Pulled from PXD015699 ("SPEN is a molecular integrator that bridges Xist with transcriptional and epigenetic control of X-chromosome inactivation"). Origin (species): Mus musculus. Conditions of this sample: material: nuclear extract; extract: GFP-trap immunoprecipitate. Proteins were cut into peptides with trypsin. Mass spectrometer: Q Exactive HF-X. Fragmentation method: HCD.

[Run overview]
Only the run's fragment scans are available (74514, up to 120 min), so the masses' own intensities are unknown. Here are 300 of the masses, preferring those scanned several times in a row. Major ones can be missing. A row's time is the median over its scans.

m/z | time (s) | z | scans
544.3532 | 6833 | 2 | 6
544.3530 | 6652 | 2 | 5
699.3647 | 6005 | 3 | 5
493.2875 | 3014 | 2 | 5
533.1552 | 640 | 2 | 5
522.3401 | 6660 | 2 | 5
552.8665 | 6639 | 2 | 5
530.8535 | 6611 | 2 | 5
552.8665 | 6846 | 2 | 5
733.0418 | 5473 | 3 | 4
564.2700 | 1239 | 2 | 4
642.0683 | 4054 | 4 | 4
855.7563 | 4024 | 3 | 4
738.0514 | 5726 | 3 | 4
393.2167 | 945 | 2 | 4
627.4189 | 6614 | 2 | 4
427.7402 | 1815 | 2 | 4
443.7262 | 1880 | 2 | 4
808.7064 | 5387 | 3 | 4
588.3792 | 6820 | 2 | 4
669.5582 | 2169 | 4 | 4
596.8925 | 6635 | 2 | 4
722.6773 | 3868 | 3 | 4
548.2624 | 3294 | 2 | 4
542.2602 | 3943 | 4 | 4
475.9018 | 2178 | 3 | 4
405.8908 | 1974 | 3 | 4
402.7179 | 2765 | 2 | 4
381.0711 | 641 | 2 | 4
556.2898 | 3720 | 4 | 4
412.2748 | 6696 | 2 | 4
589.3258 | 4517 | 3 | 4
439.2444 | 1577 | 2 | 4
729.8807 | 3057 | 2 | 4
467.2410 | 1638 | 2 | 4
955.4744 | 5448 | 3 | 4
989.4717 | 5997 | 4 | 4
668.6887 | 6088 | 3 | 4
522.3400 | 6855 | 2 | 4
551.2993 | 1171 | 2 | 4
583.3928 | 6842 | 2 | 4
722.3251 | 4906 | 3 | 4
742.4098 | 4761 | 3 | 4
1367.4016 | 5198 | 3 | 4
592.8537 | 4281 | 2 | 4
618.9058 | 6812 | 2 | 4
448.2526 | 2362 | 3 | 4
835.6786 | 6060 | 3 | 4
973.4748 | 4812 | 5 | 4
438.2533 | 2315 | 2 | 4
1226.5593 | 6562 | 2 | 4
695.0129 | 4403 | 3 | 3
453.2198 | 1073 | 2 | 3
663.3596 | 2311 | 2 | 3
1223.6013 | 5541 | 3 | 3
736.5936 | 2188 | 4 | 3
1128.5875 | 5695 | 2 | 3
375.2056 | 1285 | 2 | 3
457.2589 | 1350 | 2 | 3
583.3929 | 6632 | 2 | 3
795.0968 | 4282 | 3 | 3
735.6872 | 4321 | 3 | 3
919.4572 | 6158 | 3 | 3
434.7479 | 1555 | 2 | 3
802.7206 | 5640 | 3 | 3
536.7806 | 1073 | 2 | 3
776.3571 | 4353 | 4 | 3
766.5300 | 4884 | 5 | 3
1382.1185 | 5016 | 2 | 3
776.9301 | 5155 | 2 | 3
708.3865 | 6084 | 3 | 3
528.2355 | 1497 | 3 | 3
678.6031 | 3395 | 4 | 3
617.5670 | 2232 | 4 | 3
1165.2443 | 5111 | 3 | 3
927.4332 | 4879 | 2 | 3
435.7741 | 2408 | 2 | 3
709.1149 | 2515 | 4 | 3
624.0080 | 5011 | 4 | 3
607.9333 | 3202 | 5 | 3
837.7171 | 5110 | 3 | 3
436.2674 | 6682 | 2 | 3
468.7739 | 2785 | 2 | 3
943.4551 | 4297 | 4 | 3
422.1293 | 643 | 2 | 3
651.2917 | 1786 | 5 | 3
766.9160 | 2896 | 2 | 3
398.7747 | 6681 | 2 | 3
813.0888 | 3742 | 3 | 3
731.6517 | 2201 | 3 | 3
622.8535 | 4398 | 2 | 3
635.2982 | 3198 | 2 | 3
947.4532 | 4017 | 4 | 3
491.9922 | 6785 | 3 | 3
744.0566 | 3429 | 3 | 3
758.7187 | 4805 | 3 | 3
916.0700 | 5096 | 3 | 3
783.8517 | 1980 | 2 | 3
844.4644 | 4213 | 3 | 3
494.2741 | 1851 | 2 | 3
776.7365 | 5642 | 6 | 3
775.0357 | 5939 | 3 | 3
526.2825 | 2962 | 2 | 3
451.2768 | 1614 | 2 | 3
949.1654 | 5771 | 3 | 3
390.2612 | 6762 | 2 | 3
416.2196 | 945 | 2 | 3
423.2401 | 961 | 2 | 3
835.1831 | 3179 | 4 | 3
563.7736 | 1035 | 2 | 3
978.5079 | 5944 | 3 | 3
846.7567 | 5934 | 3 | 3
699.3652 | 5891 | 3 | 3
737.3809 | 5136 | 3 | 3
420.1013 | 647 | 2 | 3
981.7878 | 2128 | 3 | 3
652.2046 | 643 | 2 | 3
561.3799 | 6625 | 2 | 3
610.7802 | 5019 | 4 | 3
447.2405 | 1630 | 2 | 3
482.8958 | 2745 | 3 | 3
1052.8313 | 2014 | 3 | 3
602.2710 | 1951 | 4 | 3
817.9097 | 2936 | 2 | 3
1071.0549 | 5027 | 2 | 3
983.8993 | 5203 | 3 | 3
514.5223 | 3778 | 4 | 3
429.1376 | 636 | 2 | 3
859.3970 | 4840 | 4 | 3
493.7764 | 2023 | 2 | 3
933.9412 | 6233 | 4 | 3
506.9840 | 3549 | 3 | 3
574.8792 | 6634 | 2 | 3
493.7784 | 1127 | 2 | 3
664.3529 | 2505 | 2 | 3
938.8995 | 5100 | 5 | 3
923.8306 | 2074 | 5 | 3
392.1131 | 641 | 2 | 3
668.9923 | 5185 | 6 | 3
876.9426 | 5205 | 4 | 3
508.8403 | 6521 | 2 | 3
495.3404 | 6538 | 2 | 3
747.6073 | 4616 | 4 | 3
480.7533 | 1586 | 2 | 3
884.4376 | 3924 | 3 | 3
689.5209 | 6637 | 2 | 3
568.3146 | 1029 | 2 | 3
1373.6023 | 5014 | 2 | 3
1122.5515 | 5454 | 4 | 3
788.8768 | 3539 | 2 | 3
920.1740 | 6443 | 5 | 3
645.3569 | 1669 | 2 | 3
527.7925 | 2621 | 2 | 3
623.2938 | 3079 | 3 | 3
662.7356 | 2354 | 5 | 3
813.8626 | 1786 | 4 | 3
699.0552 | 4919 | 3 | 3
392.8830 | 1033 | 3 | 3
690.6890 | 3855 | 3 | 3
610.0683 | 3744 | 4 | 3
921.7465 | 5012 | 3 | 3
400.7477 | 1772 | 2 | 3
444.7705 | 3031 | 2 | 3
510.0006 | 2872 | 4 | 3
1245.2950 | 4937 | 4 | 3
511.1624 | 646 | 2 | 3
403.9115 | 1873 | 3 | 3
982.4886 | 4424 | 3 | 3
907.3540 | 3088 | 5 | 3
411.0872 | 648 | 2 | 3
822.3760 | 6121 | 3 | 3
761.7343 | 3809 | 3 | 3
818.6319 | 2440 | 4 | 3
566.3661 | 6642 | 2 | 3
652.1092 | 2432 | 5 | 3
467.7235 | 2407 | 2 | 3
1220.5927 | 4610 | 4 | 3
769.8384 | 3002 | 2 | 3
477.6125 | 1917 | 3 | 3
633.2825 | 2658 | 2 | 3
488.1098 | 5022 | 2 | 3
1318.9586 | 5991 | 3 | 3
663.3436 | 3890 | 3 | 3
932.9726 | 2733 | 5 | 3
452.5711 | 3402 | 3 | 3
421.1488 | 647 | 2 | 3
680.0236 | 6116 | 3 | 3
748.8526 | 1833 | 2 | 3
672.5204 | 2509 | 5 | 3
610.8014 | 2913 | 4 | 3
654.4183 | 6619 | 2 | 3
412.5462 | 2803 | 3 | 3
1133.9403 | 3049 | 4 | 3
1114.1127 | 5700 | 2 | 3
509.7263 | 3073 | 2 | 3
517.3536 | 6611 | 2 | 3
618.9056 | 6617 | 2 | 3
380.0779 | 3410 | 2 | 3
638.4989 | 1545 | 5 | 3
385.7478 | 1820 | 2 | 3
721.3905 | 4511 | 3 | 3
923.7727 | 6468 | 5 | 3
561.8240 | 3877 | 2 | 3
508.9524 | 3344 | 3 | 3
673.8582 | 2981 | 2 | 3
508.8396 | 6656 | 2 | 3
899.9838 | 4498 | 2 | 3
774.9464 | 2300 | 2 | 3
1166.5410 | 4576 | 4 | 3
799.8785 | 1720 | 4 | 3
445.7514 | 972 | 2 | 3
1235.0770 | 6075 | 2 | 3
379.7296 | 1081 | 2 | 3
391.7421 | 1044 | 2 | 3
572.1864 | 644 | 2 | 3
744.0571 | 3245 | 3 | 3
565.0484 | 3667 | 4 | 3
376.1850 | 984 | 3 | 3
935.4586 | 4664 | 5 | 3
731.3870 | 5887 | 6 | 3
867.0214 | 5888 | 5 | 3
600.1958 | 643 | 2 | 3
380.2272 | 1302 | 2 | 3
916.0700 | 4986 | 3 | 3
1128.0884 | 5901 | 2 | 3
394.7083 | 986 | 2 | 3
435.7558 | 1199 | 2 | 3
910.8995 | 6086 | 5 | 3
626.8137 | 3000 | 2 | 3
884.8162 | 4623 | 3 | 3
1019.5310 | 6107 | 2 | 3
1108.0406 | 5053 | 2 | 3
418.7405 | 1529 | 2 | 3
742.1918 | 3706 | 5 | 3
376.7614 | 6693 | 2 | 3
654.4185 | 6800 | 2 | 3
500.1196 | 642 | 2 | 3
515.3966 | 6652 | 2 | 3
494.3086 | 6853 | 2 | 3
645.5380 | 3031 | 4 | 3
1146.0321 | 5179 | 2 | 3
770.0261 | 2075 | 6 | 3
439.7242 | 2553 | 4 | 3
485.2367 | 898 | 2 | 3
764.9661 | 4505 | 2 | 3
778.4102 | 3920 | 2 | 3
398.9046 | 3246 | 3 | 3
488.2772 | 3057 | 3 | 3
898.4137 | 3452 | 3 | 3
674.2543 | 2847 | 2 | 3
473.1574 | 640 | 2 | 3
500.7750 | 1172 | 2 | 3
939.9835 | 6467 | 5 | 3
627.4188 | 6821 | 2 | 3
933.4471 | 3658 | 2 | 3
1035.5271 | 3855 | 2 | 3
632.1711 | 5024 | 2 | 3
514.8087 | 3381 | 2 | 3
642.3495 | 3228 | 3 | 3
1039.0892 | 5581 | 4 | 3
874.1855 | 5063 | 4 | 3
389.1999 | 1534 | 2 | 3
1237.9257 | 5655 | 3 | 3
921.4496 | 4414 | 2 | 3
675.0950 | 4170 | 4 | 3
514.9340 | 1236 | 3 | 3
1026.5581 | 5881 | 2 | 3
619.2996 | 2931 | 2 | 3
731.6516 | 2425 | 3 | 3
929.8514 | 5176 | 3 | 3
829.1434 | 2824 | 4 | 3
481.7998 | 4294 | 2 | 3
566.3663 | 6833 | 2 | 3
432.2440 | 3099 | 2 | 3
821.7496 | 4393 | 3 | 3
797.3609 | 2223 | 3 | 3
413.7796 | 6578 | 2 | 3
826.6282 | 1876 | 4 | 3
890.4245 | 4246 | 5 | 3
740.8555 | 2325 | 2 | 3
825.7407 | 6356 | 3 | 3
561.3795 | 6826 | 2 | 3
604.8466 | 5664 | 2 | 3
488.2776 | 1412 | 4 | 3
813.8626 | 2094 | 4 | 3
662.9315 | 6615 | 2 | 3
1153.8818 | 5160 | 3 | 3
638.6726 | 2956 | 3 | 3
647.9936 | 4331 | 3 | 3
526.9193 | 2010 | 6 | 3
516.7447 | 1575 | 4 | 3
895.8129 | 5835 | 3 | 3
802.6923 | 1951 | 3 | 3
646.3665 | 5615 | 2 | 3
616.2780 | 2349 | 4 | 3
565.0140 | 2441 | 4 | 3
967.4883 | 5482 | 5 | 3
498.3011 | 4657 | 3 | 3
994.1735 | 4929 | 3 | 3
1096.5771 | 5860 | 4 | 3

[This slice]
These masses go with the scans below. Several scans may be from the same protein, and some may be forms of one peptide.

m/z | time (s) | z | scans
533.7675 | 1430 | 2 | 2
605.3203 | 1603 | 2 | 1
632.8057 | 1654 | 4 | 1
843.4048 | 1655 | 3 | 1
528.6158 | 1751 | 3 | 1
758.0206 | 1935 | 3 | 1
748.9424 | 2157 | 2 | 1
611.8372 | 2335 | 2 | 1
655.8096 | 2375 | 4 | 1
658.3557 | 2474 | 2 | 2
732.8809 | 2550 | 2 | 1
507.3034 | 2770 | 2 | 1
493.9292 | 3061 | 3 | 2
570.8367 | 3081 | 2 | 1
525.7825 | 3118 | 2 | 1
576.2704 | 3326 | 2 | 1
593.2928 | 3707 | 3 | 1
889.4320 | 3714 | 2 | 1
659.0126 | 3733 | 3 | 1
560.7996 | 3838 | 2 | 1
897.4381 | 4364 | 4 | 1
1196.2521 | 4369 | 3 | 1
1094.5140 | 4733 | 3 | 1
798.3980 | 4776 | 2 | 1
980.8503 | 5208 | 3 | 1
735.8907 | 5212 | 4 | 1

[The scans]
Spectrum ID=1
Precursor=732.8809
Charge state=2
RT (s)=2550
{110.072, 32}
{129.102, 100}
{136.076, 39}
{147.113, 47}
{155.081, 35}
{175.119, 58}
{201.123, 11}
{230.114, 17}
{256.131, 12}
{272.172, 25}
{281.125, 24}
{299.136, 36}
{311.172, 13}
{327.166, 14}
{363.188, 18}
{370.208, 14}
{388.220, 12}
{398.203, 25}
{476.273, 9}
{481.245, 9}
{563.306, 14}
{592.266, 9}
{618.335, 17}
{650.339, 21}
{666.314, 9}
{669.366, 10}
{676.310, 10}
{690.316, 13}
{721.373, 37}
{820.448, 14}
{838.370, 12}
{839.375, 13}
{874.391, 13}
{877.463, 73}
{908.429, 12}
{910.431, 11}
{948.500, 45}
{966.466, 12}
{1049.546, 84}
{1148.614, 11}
Rank 1: AASSVTAGVASSLSEK - confident
Annotated peaks:
  129.10 y1-H2O
  147.11 y1
  201.12 int(VT)
  230.11 b3
  299.14 b4-H2O
  363.19 y3
  398.20 b5-H2O
  476.27 y4
  563.31 y5
  618.34 y13^2
  650.34 y6
  721.37 y7
  820.45 y8
  877.46 y9
  948.50 y10
  1049.55 y11
  1148.61 y12

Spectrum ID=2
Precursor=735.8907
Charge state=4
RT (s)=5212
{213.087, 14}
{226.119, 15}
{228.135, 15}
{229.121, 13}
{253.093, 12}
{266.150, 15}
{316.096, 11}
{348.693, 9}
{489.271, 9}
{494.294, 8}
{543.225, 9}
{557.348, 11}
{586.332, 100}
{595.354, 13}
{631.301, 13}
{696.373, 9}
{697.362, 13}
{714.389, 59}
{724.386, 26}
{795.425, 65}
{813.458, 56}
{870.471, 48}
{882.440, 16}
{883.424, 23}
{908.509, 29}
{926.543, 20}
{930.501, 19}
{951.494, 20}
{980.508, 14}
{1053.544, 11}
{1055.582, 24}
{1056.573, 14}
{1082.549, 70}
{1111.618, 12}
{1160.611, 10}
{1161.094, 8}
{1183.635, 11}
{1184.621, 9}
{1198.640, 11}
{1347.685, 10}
Rank 1: TVTRVPSEPDPPAPLAEGAFLAETSFLK - probable
Annotated peaks:
  266.15 int(PPA)
  494.29 y4
  557.35 b5
  595.35 y5
  724.39 y6
  795.43 y7
  870.47 b8
  908.51 y8
  1055.58 y9
  1082.55 b10
  1183.64 y11
  1347.69 b13

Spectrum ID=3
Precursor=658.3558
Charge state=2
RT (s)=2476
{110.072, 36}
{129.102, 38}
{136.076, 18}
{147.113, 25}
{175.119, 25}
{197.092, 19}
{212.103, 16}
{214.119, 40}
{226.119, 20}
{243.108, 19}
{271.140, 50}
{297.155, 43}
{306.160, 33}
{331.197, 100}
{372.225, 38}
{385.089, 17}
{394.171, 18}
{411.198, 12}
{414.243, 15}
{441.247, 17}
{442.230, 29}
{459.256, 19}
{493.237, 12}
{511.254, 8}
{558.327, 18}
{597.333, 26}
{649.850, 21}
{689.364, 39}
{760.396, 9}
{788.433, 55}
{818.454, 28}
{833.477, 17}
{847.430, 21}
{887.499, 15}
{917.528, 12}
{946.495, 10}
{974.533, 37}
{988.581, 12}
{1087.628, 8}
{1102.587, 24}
Rank 1: VNGASVVMVQPSK - confident
Annotated peaks:
  129.10 y1-H2O
  147.11 y1
  197.09 b2-NH3
  214.12 b2
  226.12 int(QP)
  243.11 int(NGA)
  271.14 b3
  331.20 y3
  411.20 b5-H2O
  441.25 y4-H2O
  442.23 y4-NH3
  459.26 y4
  511.25 b6-NH3
  558.33 y5
  689.36 y6
  788.43 y7
  887.50 y8
  974.53 y9
  1102.59 y11
Apparently also in the isolation window: QELVSYPQPQK [z=2] - y3 372.23, y5 597.33, y6 760.40, y7 847.43, y8 946.50

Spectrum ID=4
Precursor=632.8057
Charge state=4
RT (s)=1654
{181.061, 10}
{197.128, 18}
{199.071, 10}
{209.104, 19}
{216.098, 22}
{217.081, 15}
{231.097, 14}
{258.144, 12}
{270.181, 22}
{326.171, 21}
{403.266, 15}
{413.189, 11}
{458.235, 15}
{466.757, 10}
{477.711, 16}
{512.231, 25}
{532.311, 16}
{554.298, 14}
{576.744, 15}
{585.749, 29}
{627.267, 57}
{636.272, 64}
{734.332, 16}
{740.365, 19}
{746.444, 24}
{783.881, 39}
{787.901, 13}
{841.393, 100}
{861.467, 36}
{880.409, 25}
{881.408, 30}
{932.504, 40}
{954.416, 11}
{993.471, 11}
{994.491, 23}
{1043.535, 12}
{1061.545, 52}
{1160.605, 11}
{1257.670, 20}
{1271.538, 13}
Rank 1: HAKETEEESETPVEADLTEKQK - confident
Annotated peaks:
  197.13 int(PV)
  199.07 int(ES-H2O)
  209.10 b2
  217.08 int(ES)
  231.10 int(ET)
  258.14 y2-NH3
  326.17 int(PVE)
  403.27 y3
  413.19 b7^2
  466.76 y8^2
  477.71 b8^2
  512.23 int(PVEAD)
  532.31 y4
  576.74 b10-H2O^2
  585.75 b10^2
  627.27 b11-H2O^2
  636.27 b11^2
  734.33 b13^2
  746.44 y6
  787.90 y14^2
  861.47 y7
  932.50 y8
  954.42 b8
  1043.54 y9-H2O
  1061.55 y9
  1160.61 y10
  1257.67 y11
  1271.54 b11

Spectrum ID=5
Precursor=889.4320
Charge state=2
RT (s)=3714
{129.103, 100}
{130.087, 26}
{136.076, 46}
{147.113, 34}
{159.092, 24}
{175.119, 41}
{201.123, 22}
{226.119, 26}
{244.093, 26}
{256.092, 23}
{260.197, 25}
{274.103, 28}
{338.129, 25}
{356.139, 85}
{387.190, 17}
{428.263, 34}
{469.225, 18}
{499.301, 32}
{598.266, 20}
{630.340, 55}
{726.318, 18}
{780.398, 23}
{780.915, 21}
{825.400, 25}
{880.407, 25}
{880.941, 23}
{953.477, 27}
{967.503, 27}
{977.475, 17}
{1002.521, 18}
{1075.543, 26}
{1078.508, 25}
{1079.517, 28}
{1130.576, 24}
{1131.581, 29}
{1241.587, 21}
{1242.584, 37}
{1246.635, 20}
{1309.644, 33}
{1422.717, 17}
Rank 1: MSHIEQVSQAMFELK - confident
Annotated peaks:
  129.10 y1-H2O
  130.09 y1-NH3
  147.11 y1
  260.20 y2
  338.13 b3-H2O
  356.14 b3
  469.23 b4
  598.27 b5
  726.32 b6
  780.40 y13^2
  825.40 b7
  953.48 y8
  1309.64 y11

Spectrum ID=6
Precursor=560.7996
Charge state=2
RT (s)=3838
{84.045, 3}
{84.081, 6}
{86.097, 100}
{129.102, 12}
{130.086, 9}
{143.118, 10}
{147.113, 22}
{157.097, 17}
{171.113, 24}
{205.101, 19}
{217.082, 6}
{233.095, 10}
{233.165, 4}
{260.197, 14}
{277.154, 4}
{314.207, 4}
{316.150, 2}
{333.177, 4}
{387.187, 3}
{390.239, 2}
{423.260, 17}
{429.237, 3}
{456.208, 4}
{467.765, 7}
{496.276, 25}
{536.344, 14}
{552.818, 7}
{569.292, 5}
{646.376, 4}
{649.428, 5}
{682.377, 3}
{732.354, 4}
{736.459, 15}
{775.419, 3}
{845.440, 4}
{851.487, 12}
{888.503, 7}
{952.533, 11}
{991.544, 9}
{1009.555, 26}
Rank 1: TMLESLIADK - confident
Annotated peaks:
  84.05 immonium E-H2O
  84.08 immonium K-NH3
  86.10 immonium L/I
  129.10 y1-H2O
  130.09 y1-NH3
  147.11 y1
  205.10 a2
  233.10 b2
  314.21 int(SLI)
  316.15 y3-NH3
  333.18 y3
  429.24 y4-NH3
  646.38 y6
  775.42 y7
  888.50 y8

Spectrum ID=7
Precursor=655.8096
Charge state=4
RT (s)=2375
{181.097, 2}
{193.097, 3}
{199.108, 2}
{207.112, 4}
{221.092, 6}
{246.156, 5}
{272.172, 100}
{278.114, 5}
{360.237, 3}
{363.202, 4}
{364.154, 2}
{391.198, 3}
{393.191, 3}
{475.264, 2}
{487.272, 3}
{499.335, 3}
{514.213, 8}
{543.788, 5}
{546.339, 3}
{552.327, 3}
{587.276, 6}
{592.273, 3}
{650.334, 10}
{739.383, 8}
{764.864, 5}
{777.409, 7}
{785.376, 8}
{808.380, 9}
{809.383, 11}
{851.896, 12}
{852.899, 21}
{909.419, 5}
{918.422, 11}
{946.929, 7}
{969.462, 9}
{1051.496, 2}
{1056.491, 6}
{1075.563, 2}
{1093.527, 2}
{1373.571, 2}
Rank 1: YGGLKMPTQSDEEKSPSPTAEDPR - probable
Annotated peaks:
  181.10 int(PT-H2O)
  193.10 a2
  199.11 int(PT)
  221.09 b2
  272.17 y2
  278.11 b3
  363.20 a4
  391.20 b4
  393.19 y7^2
  514.21 int(PTAED)
  587.28 y5
  650.33 b6
  785.38 y7
  909.42 b17-H2O^2
  918.42 b17^2
  969.46 y9
  1056.49 y10

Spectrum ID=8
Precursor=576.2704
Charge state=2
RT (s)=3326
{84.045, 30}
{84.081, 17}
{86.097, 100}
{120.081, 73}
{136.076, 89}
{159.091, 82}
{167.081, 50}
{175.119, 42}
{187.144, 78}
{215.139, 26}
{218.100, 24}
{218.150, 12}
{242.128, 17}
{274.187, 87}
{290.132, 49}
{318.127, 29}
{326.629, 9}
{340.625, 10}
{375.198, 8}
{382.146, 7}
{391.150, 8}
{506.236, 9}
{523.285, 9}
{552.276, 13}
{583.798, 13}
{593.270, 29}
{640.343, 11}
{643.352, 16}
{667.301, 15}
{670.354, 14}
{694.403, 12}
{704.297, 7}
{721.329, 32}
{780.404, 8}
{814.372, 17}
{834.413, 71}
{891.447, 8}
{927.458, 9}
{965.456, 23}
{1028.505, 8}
Rank 1: WMLQSMAER - confident
Annotated peaks:
  84.05 immonium E-H2O
  86.10 immonium L/I
  159.09 immonium W
  175.12 y1
  290.13 a2
  318.13 b2
  375.20 y3
  506.24 y4
  593.27 y5
  704.30 y6-NH3
  721.33 y6
  834.41 y7
  965.46 y8
Apparently also in the isolation window: QMEDGHTLFDYDVR [z=3] - y2 274.19, y4 552.28, y5 667.30, y6 814.37, y7 927.46, y8 1028.51

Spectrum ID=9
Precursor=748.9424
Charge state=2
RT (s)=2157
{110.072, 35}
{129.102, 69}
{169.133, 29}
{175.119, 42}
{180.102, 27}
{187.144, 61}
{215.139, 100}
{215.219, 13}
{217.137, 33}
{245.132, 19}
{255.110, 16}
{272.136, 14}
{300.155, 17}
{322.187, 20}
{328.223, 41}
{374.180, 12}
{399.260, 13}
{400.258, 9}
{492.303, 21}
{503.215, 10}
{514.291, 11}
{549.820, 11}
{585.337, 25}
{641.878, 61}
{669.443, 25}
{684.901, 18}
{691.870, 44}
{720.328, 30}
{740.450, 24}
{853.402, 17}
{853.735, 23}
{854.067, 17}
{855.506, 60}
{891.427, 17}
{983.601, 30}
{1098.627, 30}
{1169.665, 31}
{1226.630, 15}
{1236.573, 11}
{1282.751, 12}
Rank 1: TLLADKGEIRVGPK - confident
Annotated peaks:
  129.10 y1-H2O
  187.14 a2
  215.14 b2
  300.16 int(LAD)
  328.22 b3
  399.26 b4
  400.26 y4
  492.30 y9^2
  514.29 b5
  549.82 y10^2
  585.34 y11^2
  641.88 y12^2
  669.44 y6
  855.51 y8
  983.60 y9
  1098.63 y10
  1169.67 y11
  1282.75 y12

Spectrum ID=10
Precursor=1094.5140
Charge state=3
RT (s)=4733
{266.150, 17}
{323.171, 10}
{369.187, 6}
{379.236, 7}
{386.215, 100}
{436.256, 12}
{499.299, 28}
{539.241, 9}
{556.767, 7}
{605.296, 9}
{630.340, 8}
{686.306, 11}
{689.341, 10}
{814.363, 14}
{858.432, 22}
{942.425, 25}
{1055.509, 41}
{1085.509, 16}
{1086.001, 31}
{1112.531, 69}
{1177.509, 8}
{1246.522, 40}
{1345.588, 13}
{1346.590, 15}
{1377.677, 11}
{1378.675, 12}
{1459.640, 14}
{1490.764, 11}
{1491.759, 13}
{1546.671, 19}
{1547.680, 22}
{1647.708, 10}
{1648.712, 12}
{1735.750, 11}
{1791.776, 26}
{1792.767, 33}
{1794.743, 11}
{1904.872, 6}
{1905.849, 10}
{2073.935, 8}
Rank 1: AGMAAHFQQLGPPALGSTSNVCPS[-18.0106]CPM[+15.9949]MLPNR - possible; alternatively AGMAAHFQQLGPPALGSTSNVCP[+15.9949]S[-18.0106]CPMMLPNR - unlikely
These differ only in where the modification sits.
Annotated peaks, assuming the first:
  266.15 int(PPA)
  323.17 int(GPPA)
  369.19 y3-NH3
  379.24 int(PPAL)
  386.22 y3
  436.26 int(PPALG)
  499.30 y4
  539.24 b6
  556.77 b11^2
  605.30 b12^2
  630.34 y5
  686.31 b7
  689.34 b14^2
  814.36 b8
  942.43 b9
  1055.51 b10
  1085.51 y21^2
  1086.00 y21^2 M+1
  1112.53 b11
  1246.52 y11
  1345.59 y12
  1346.59 y12 M+1
  1377.68 b14
  1378.68 b14 M+1
  1459.64 y13
  1490.76 b15
  1491.76 b15 M+1
  1546.67 y14
  1547.68 y14 M+1
  1647.71 y15
  1648.71 y15 M+1
  1791.78 y17
  1792.77 y17 M+1

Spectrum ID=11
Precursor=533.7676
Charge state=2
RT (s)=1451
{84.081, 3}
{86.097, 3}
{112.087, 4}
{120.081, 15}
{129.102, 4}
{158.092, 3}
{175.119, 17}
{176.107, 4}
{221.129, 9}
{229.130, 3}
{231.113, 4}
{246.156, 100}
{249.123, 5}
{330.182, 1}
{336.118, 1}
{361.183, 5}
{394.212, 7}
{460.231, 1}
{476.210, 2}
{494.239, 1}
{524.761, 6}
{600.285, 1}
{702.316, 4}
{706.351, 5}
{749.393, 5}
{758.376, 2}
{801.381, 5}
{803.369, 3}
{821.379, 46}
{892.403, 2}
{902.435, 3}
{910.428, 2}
Rank 1: unidentified

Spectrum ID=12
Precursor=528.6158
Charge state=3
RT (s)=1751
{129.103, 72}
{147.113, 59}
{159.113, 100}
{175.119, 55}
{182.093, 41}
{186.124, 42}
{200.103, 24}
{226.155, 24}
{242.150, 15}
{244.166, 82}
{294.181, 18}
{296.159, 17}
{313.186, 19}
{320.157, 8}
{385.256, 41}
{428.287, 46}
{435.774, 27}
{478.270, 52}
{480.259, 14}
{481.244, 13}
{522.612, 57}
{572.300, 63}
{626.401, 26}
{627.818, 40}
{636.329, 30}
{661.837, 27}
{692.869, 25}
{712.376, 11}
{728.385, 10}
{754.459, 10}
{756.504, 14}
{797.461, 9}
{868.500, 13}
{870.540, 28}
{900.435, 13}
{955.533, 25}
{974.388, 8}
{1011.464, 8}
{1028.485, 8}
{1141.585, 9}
Rank 1: QALQGMPVRNTGSPK - confident
Annotated peaks:
  129.10 y1-H2O
  147.11 y1
  182.09 b2-H2O
  200.10 b2
  226.16 y2-H2O
  242.15 int(LQ)
  244.17 y2
  296.16 b3-NH3
  313.19 b3
  478.27 y9^2
  480.26 b5-H2O
  481.24 b5-NH3
  522.61 parent-H2O^3
  572.30 y11^2
  627.82 y12-NH3^2
  636.33 y12^2
  661.84 b13-H2O^2
  692.87 y13^2
  728.39 y14^2
  955.53 y9

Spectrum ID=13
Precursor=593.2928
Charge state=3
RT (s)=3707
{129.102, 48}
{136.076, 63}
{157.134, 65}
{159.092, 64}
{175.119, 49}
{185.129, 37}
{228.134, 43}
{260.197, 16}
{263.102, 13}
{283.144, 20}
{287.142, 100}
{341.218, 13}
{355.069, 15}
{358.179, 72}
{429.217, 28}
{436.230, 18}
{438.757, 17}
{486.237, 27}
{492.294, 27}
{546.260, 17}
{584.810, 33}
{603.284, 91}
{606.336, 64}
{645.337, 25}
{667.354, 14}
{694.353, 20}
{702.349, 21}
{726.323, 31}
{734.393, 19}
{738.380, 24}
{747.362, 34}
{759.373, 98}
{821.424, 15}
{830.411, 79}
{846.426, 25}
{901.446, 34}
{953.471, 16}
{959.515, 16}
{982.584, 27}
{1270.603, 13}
Same neutral mass as scan 5, at another charge and at about the same time. Recurring here: that scan's b6, y2 and y8.
Rank 1: MSHIEQVSQAMFELK - probable
Annotated peaks:
  129.10 y1-H2O
  260.20 y2
  667.35 y5
  726.32 b6
  738.38 y6
  953.47 y8
Apparently also in the isolation window: INLVDLAGSER [z=2] - y1 175.12, b2 228.13, b3 341.22, y7 747.36, y8 846.43, y9 959.52

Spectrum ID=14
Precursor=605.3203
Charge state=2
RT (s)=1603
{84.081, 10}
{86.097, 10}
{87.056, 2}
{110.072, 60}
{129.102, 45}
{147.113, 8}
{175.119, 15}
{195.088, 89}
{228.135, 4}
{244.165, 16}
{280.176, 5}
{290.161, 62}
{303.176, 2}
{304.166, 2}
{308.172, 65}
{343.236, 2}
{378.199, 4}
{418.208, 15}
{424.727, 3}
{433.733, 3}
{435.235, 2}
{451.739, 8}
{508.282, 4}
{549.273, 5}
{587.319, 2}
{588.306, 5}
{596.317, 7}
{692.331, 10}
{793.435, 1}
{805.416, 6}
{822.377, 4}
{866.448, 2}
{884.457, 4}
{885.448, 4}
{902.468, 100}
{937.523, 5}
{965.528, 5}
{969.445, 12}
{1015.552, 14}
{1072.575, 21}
Rank 1: HGLPLGTQSSGR - confident
Annotated peaks:
  86.10 immonium L/I
  110.07 immonium H
  175.12 y1
  195.09 b2
  280.18 a3
  290.16 b3-H2O
  308.17 b3
  451.74 y9^2
  508.28 y10^2
  596.32 parent-H2O^2
  692.33 y7
  805.42 y8
  884.46 y9-H2O
  885.45 y9-NH3
  902.47 y9
  1015.55 y10
  1072.58 y11

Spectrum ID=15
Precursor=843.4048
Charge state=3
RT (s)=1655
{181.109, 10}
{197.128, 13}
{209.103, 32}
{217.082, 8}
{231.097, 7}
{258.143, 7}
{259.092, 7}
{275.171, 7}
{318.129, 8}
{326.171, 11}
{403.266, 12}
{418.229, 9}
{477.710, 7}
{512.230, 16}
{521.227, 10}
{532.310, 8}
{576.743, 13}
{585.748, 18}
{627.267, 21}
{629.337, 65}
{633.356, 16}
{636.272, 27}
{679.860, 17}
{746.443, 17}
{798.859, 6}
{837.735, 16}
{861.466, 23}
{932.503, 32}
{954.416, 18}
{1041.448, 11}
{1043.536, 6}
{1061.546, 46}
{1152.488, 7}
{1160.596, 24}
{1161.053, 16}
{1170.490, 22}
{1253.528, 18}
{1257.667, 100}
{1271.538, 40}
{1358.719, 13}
Same neutral mass as scan 4, at another charge and at about the same time. Shared peaks include scan 4's b11^2, y3, y4, y6, y7, y8, y9 and y11.
Rank 1: HAKETEEESETPVEADLTEKQK - confident
Annotated peaks:
  181.11 a2
  197.13 int(PV)
  209.10 b2
  217.08 int(ES)
  231.10 int(ET)
  258.14 y2-NH3
  259.09 int(EE)
  275.17 y2
  318.13 int(SET)
  326.17 int(PVE)
  403.27 y3
  477.71 b8^2
  521.23 b9^2
  532.31 y4
  576.74 b10-H2O^2
  585.75 b10^2
  627.27 b11-H2O^2
  629.34 y11^2
  633.36 y5
  636.27 b11^2
  679.86 y12^2
  746.44 y6
  798.86 b14^2
  837.74 parent-NH3^3
  861.47 y7
  932.50 y8
  954.42 b8
  1041.45 b9
  1043.54 y9-H2O
  1061.55 y9
  1152.49 b10-H2O
  1170.49 b10
  1253.53 b11-H2O
  1257.67 y11
  1271.54 b11
  1358.72 y12

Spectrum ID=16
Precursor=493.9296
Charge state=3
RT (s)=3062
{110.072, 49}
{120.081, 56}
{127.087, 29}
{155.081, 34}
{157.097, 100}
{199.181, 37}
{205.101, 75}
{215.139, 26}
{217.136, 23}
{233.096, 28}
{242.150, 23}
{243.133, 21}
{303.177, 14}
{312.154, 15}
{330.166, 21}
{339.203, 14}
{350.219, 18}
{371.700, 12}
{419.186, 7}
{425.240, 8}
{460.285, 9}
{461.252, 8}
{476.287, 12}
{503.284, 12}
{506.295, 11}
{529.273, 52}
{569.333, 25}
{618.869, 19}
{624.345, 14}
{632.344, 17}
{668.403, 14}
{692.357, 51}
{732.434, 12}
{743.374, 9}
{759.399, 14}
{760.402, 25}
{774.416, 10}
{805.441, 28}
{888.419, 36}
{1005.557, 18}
Against scan 6, this peptide measures about 359.18 Da heavier. Recurring here: that scan's b2. Shifted by that mass: that scan's y1 to 506.30 (y5 here), y3 to 692.36 (y7 here), y6 to 1005.56 (y10 here).
Rank 1: TMLESLIADKSGSK - probable
Annotated peaks:
  205.10 a2
  233.10 b2
  312.15 int(LES-H2O)
  330.17 int(LES)
  503.28 y10^2
  506.30 y5
  624.35 y12^2
  692.36 y7
  805.44 y8
  1005.56 y10

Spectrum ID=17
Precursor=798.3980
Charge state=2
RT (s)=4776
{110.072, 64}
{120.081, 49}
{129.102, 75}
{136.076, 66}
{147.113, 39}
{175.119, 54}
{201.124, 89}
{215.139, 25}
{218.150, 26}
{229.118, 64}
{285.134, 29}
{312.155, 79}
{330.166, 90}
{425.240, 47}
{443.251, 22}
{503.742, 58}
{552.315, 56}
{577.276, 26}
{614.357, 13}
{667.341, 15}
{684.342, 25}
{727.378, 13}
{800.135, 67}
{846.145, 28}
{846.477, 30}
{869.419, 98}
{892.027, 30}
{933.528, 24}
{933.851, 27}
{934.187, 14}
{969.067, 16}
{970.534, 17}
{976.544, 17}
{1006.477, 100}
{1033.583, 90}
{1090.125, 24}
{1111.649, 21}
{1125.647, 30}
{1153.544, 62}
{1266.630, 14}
Rank 1: DITLFHAMDTLYR - confident
Annotated peaks:
  110.07 immonium H
  120.08 immonium F
  136.08 immonium Y
  175.12 y1
  201.12 a2
  215.14 int(IT)
  229.12 b2
  285.13 int(FH)
  312.16 b3-H2O
  330.17 b3
  425.24 b4-H2O
  443.25 b4
  503.74 y8^2
  552.32 y4
  577.28 y9^2
  667.34 y5
  684.34 y11^2
  727.38 b6
  869.42 y7
  1006.48 y8
  1153.54 y9
  1266.63 y10

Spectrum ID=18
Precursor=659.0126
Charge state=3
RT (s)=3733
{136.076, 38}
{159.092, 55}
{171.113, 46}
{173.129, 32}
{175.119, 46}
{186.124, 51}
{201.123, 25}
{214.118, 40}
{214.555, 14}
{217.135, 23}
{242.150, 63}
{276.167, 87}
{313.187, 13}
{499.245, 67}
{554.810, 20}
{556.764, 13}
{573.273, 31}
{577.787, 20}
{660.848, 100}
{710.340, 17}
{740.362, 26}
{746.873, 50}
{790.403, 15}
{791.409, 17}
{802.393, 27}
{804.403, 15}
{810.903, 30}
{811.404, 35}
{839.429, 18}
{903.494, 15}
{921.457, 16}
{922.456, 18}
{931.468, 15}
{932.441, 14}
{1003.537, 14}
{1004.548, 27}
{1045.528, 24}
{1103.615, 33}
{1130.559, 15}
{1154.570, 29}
Rank 1: LGALQGDPDALTLYRDTR - confident
Annotated peaks:
  136.08 immonium Y
  171.11 b2
  175.12 y1
  242.15 b3
  276.17 y2
  313.19 int(ALQ)
  554.81 y9^2
  660.85 y11^2
  746.87 y13^2
  802.39 y14-NH3^2
  810.90 y14^2
  811.40 y14^2 M+1
  931.47 y17^2

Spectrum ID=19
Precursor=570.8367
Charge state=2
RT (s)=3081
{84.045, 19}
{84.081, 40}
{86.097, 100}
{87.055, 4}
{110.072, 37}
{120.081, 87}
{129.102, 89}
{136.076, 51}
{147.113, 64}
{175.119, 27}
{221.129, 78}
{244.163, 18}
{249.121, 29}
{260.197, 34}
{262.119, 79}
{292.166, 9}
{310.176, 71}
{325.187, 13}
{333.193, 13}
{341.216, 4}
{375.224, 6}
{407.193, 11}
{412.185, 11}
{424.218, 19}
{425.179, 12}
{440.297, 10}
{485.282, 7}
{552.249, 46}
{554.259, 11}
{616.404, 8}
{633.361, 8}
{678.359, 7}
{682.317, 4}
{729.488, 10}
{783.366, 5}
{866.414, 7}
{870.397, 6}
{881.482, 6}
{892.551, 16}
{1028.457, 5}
Rank 1: TFYLIKDIK - confident
Annotated peaks:
  84.08 immonium K-NH3
  86.10 immonium L/I
  120.08 immonium F
  129.10 y1-H2O
  136.08 immonium Y
  147.11 y1
  221.13 a2
  249.12 b2
  260.20 y2
  375.22 y3
  412.19 b3
  616.40 y5
  729.49 y6
  881.48 b7
  892.55 y7

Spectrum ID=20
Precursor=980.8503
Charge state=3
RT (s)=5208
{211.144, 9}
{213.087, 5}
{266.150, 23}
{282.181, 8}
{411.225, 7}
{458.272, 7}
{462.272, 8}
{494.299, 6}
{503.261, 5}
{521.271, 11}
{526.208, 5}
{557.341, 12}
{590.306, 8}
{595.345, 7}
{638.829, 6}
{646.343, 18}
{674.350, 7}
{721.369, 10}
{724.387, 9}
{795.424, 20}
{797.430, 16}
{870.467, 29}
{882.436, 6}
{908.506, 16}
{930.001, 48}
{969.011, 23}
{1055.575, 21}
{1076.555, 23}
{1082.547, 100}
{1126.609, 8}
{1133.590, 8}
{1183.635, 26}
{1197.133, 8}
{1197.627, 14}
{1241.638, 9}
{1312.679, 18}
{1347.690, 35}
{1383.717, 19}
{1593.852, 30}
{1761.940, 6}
The same neutral mass as scan 2, at another charge and at about the same time. Recurring here: that scan's b13, y4, y5, y6, y7, y8, y9 and y11.
Rank 1: TVTRVPSEPDPPAPLAEGAFLAETSFLK - confident
Annotated peaks:
  211.14 int(PL)
  213.09 int(PD)
  266.15 int(PPA)
  282.18 int(APL)
  411.23 int(PLAE)
  458.27 b4
  494.30 y4
  557.34 b5
  590.31 b11^2
  595.35 y5
  638.83 b12^2
  674.35 b13^2
  724.39 y6
  795.42 y7
  797.43 y15^2
  870.47 b8
  908.51 y8
  930.00 y18^2
  1055.58 y9
  1082.55 b10
  1126.61 y10
  1183.64 y11
  1312.68 y12
  1347.69 b13
  1383.72 y13
  1593.85 y15
  1761.94 y17

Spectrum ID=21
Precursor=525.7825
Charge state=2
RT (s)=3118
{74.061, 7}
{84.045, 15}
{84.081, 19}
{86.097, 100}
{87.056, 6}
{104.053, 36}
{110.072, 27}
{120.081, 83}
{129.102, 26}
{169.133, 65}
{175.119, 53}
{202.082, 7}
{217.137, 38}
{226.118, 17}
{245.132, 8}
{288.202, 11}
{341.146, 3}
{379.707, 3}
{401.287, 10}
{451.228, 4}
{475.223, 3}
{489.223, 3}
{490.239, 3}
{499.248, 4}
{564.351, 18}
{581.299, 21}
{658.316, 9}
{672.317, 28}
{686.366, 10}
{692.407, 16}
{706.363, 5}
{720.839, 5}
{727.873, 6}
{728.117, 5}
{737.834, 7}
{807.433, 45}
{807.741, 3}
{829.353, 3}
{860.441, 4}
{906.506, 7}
Rank 1: GSVDQYLLR - confident
Annotated peaks:
  84.05 immonium Q-NH3
  86.10 immonium L/I
  175.12 y1
  226.12 b3-H2O
  288.20 y2
  341.15 b4-H2O
  401.29 y3
  564.35 y4
  692.41 y5
  807.43 y6
  906.51 y7

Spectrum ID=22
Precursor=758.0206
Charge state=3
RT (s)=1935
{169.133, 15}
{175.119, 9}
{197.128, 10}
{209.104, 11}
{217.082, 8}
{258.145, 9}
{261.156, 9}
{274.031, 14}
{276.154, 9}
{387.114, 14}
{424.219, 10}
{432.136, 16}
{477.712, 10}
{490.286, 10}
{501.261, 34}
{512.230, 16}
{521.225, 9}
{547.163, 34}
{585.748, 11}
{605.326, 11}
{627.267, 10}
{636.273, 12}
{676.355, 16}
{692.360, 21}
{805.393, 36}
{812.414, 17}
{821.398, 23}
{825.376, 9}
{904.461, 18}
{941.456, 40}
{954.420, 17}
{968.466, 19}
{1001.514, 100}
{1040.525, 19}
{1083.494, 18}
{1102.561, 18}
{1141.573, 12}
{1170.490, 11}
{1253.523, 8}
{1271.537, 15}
Against scan 15, this peptide measures about 256.15 Da lighter. Shared peaks include scan 15's b2, b8, b8^2, b9^2, b10, b10^2, b11 and b11^2. Shifted by that mass: scan 15's y4 to 276.15 (y2 here), y6 to 490.29 (y4 here), y8 to 676.36 (y6 here), y9 to 805.39 (y7 here), y11 to 1001.51 (y9 here).
Rank 1: HAKETEEESETPVEADLTEK - confident
Annotated peaks:
  169.13 int(PV-CO)
  197.13 int(PV)
  209.10 b2
  217.08 int(ES)
  258.15 y2-H2O
  276.15 y2
  477.71 b8^2
  490.29 y4
  501.26 y9^2
  521.23 b9^2
  585.75 b10^2
  627.27 b11-H2O^2
  636.27 b11^2
  676.36 y6
  805.39 y7
  825.38 b7
  904.46 y8
  954.42 b8
  1001.51 y9
  1102.56 y10
  1170.49 b10
  1253.52 b11-H2O
  1271.54 b11

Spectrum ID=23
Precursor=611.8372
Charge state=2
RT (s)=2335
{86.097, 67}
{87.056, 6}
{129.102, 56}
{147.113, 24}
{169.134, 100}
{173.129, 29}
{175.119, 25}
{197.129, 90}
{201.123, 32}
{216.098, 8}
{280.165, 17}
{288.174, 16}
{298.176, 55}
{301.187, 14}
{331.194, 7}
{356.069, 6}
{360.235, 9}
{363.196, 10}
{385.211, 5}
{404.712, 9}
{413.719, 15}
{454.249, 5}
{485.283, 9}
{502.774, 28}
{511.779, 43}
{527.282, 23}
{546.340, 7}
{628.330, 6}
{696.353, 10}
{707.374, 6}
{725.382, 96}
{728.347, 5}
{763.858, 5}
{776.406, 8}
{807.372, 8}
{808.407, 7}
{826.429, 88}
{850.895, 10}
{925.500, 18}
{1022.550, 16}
Rank 1: LSPVTPTPEGPK - confident
Annotated peaks:
  86.10 immonium L/I
  129.10 y1-H2O
  147.11 y1
  169.13 int(PV-CO)
  173.13 a2
  197.13 int(PV)
  201.12 b2
  280.17 b3-H2O
  298.18 b3
  301.19 y3
  363.20 y7^2
  385.21 int(SPVT)
  404.71 y8-H2O^2
  413.72 y8^2
  454.25 y9-H2O^2
  502.77 y10-H2O^2
  511.78 y10^2
  527.28 y5
  628.33 y6
  707.37 y7-H2O
  725.38 y7
  826.43 y8
  925.50 y9
  1022.55 y10

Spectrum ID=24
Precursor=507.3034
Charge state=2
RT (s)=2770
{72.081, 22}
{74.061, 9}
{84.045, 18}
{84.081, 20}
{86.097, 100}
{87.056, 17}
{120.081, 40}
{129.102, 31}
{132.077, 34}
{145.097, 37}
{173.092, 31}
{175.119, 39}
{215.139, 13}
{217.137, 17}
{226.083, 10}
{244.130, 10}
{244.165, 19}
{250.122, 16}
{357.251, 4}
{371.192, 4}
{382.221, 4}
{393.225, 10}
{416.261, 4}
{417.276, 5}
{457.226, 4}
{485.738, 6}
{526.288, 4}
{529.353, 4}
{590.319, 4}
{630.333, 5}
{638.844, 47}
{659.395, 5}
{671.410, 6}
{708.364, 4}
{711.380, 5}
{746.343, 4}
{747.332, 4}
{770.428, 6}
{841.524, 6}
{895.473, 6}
Rank 1: TAAVNSLLPK - confident
Annotated peaks:
  72.08 immonium V
  74.06 a1
  84.08 immonium K-NH3
  86.10 immonium L/I
  87.06 immonium N
  129.10 y1-H2O
  145.10 a2
  173.09 b2
  244.13 b3
  244.17 y2
  357.25 y3
  671.41 y6
  841.52 y8

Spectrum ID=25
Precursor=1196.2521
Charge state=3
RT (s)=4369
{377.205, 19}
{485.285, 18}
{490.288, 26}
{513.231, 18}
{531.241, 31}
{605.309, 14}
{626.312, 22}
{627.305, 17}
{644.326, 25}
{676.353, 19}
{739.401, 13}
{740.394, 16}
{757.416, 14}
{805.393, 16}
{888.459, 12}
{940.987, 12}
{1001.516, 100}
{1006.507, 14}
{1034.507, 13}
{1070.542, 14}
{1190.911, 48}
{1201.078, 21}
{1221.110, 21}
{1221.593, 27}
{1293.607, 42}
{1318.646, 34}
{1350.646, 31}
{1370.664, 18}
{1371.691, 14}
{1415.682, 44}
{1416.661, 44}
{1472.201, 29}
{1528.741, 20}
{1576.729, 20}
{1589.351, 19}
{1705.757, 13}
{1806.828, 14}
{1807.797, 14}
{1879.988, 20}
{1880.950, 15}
Against scan 22, this peptide measures about 1314.69 Da heavier. Shared peaks include scan 22's y4, y6 and y7. Moved by the same mass, divided by the ion's charge: that scan's b11^2 to 1293.61 (b23^2 here).
Rank 1: DISNTLIMLADKHAKETEEESETPVEADLTEK - confident
Annotated peaks:
  377.21 y3
  490.29 y4
  513.23 b5-H2O
  531.24 b5
  605.31 y5
  626.31 b6-H2O
  627.31 b6-NH3
  644.33 b6
  676.35 y6
  739.40 b7-H2O
  740.39 b7-NH3
  757.42 b7
  805.39 y7
  888.46 b8
  1001.52 b9
  1070.54 b19^2
  1293.61 b23^2
  1318.65 y12
  1415.68 y25^2
  1472.20 y26^2
  1528.74 y27^2
  1576.73 y14
  1705.76 y15
  1806.83 y16

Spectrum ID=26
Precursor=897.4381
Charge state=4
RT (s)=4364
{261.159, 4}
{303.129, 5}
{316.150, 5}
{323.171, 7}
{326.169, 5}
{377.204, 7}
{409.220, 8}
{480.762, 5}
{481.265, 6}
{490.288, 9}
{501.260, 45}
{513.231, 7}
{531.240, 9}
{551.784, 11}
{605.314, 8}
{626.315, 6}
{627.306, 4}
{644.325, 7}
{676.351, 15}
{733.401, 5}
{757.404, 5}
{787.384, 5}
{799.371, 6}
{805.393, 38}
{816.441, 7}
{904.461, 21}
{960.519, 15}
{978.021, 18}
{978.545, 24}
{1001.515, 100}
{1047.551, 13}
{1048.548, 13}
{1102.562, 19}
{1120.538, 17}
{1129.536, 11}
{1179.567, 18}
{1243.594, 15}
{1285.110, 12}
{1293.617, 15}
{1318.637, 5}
Same neutral mass as scan 25, in a different charge state and at about the same time. Recurring here: scan 25's b7, b23^2, y3, y4, y5, y6, y7 and y12.
Rank 1: DISNTLIMLADKHAKETEEESETPVEADLTEK - probable
Annotated peaks:
  303.13 int(SNT)
  316.15 b3
  326.17 int(PVE)
  377.20 y3
  490.29 y4
  501.26 y9^2
  513.23 b5-H2O
  531.24 b5
  551.78 y10^2
  605.31 y5
  626.32 b6-H2O
  644.33 b6
  676.35 y6
  757.40 b7
  787.38 y7-H2O
  805.39 y7
  904.46 y8
  1102.56 y10
  1285.11 b23-NH3^2
  1293.62 b23^2
  1318.64 y12

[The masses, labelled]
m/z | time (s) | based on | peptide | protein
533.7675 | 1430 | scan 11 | unassigned | -
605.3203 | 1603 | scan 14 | HGLPLGTQSSGR | Znf687
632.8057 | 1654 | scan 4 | HAKETEEESETPVEADLTEKQK | Mta3
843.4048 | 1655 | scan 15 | HAKETEEESETPVEADLTEKQK | Mta3
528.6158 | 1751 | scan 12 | QALQGMPVRNTGSPK | Mta3
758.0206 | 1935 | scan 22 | HAKETEEESETPVEADLTEK | Mta3
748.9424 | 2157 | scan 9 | TLLADKGEIRVGPK | Mta3
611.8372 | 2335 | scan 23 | LSPVTPTPEGPK | Znf687
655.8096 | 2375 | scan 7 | YGGLKMPTQSDEEKSPSPTAEDPR | Mta3
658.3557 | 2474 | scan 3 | VNGASVVMVQPSK | Znf687
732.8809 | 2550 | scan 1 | AASSVTAGVASSLSEK | Nedd1
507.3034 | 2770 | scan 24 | TAAVNSLLPK | Rnf169
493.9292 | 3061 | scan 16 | TMLESLIADKSGSK | Cyfip1 (or a close relative)
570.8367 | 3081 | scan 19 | TFYLIKDIK | Pes1
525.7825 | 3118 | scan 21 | GSVDQYLLR | Rnf169
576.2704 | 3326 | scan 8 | WMLQSMAER | Dppa5a
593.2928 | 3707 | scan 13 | MSHIEQVSQAMFELK | Dppa5a (or a close relative)
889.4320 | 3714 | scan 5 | MSHIEQVSQAMFELK | Dppa5a (or a close relative)
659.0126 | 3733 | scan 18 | LGALQGDPDALTLYRDTR | Vps18
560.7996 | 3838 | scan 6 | TMLESLIADK | Cyfip1 (or a close relative)
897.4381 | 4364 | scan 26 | DISNTLIMLADKHAKETEEESETPVEADLTEK | Mta3
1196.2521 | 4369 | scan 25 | DISNTLIMLADKHAKETEEESETPVEADLTEK | Mta3
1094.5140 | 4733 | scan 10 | AGMAAHFQQLGPPALGSTSNVCPS[-18.0106]CPM[+15.9949]MLPNR (site uncertain) | Znf687
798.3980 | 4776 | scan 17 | DITLFHAMDTLYR | Mta3
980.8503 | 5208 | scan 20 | TVTRVPSEPDPPAPLAEGAFLAETSFLK | Znf687
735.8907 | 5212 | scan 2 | TVTRVPSEPDPPAPLAEGAFLAETSFLK | Znf687

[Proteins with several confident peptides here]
- Scans 2, 3, 10, 14, 20 and 23: 5 peptides of Zinc finger protein 687 (Znf687, Q9D2D7). These scans cover residues 345-384, 465-477, 686-717 and 1050-1061 of its 1237 residues.
- Scans 4, 7, 9, 12, 15, 17, 22, 25 and 26: 7 peptides of Metastasis-associated protein MTA3 (Mta3, Q924K8). These scans cover residues 50-83, 142-155, 230-242, 411-434 and 442-456 of its 591 residues.
- Scans 5, 8 and 13: 2 peptides of Developmental pluripotency-associated protein 5A (Dppa5a, Q9CQS7). These scans cover residues 45-59 and 84-92 of its 118 residues. 1 of the peptides could also come from a close relative.
- Scans 6 and 16: 2 peptides of Cytoplasmic FMR1-interacting protein 1 (Cyfip1, Q7TMB8). These scans cover residues 564-577 of its 1253 residues. Each could also come from a close relative.
- Scans 21 and 24: 2 peptides of E3 ubiquitin-protein ligase RNF169 (Rnf169, E9Q7F2). These scans cover residues 557-566 and 678-686 of its 694 residues.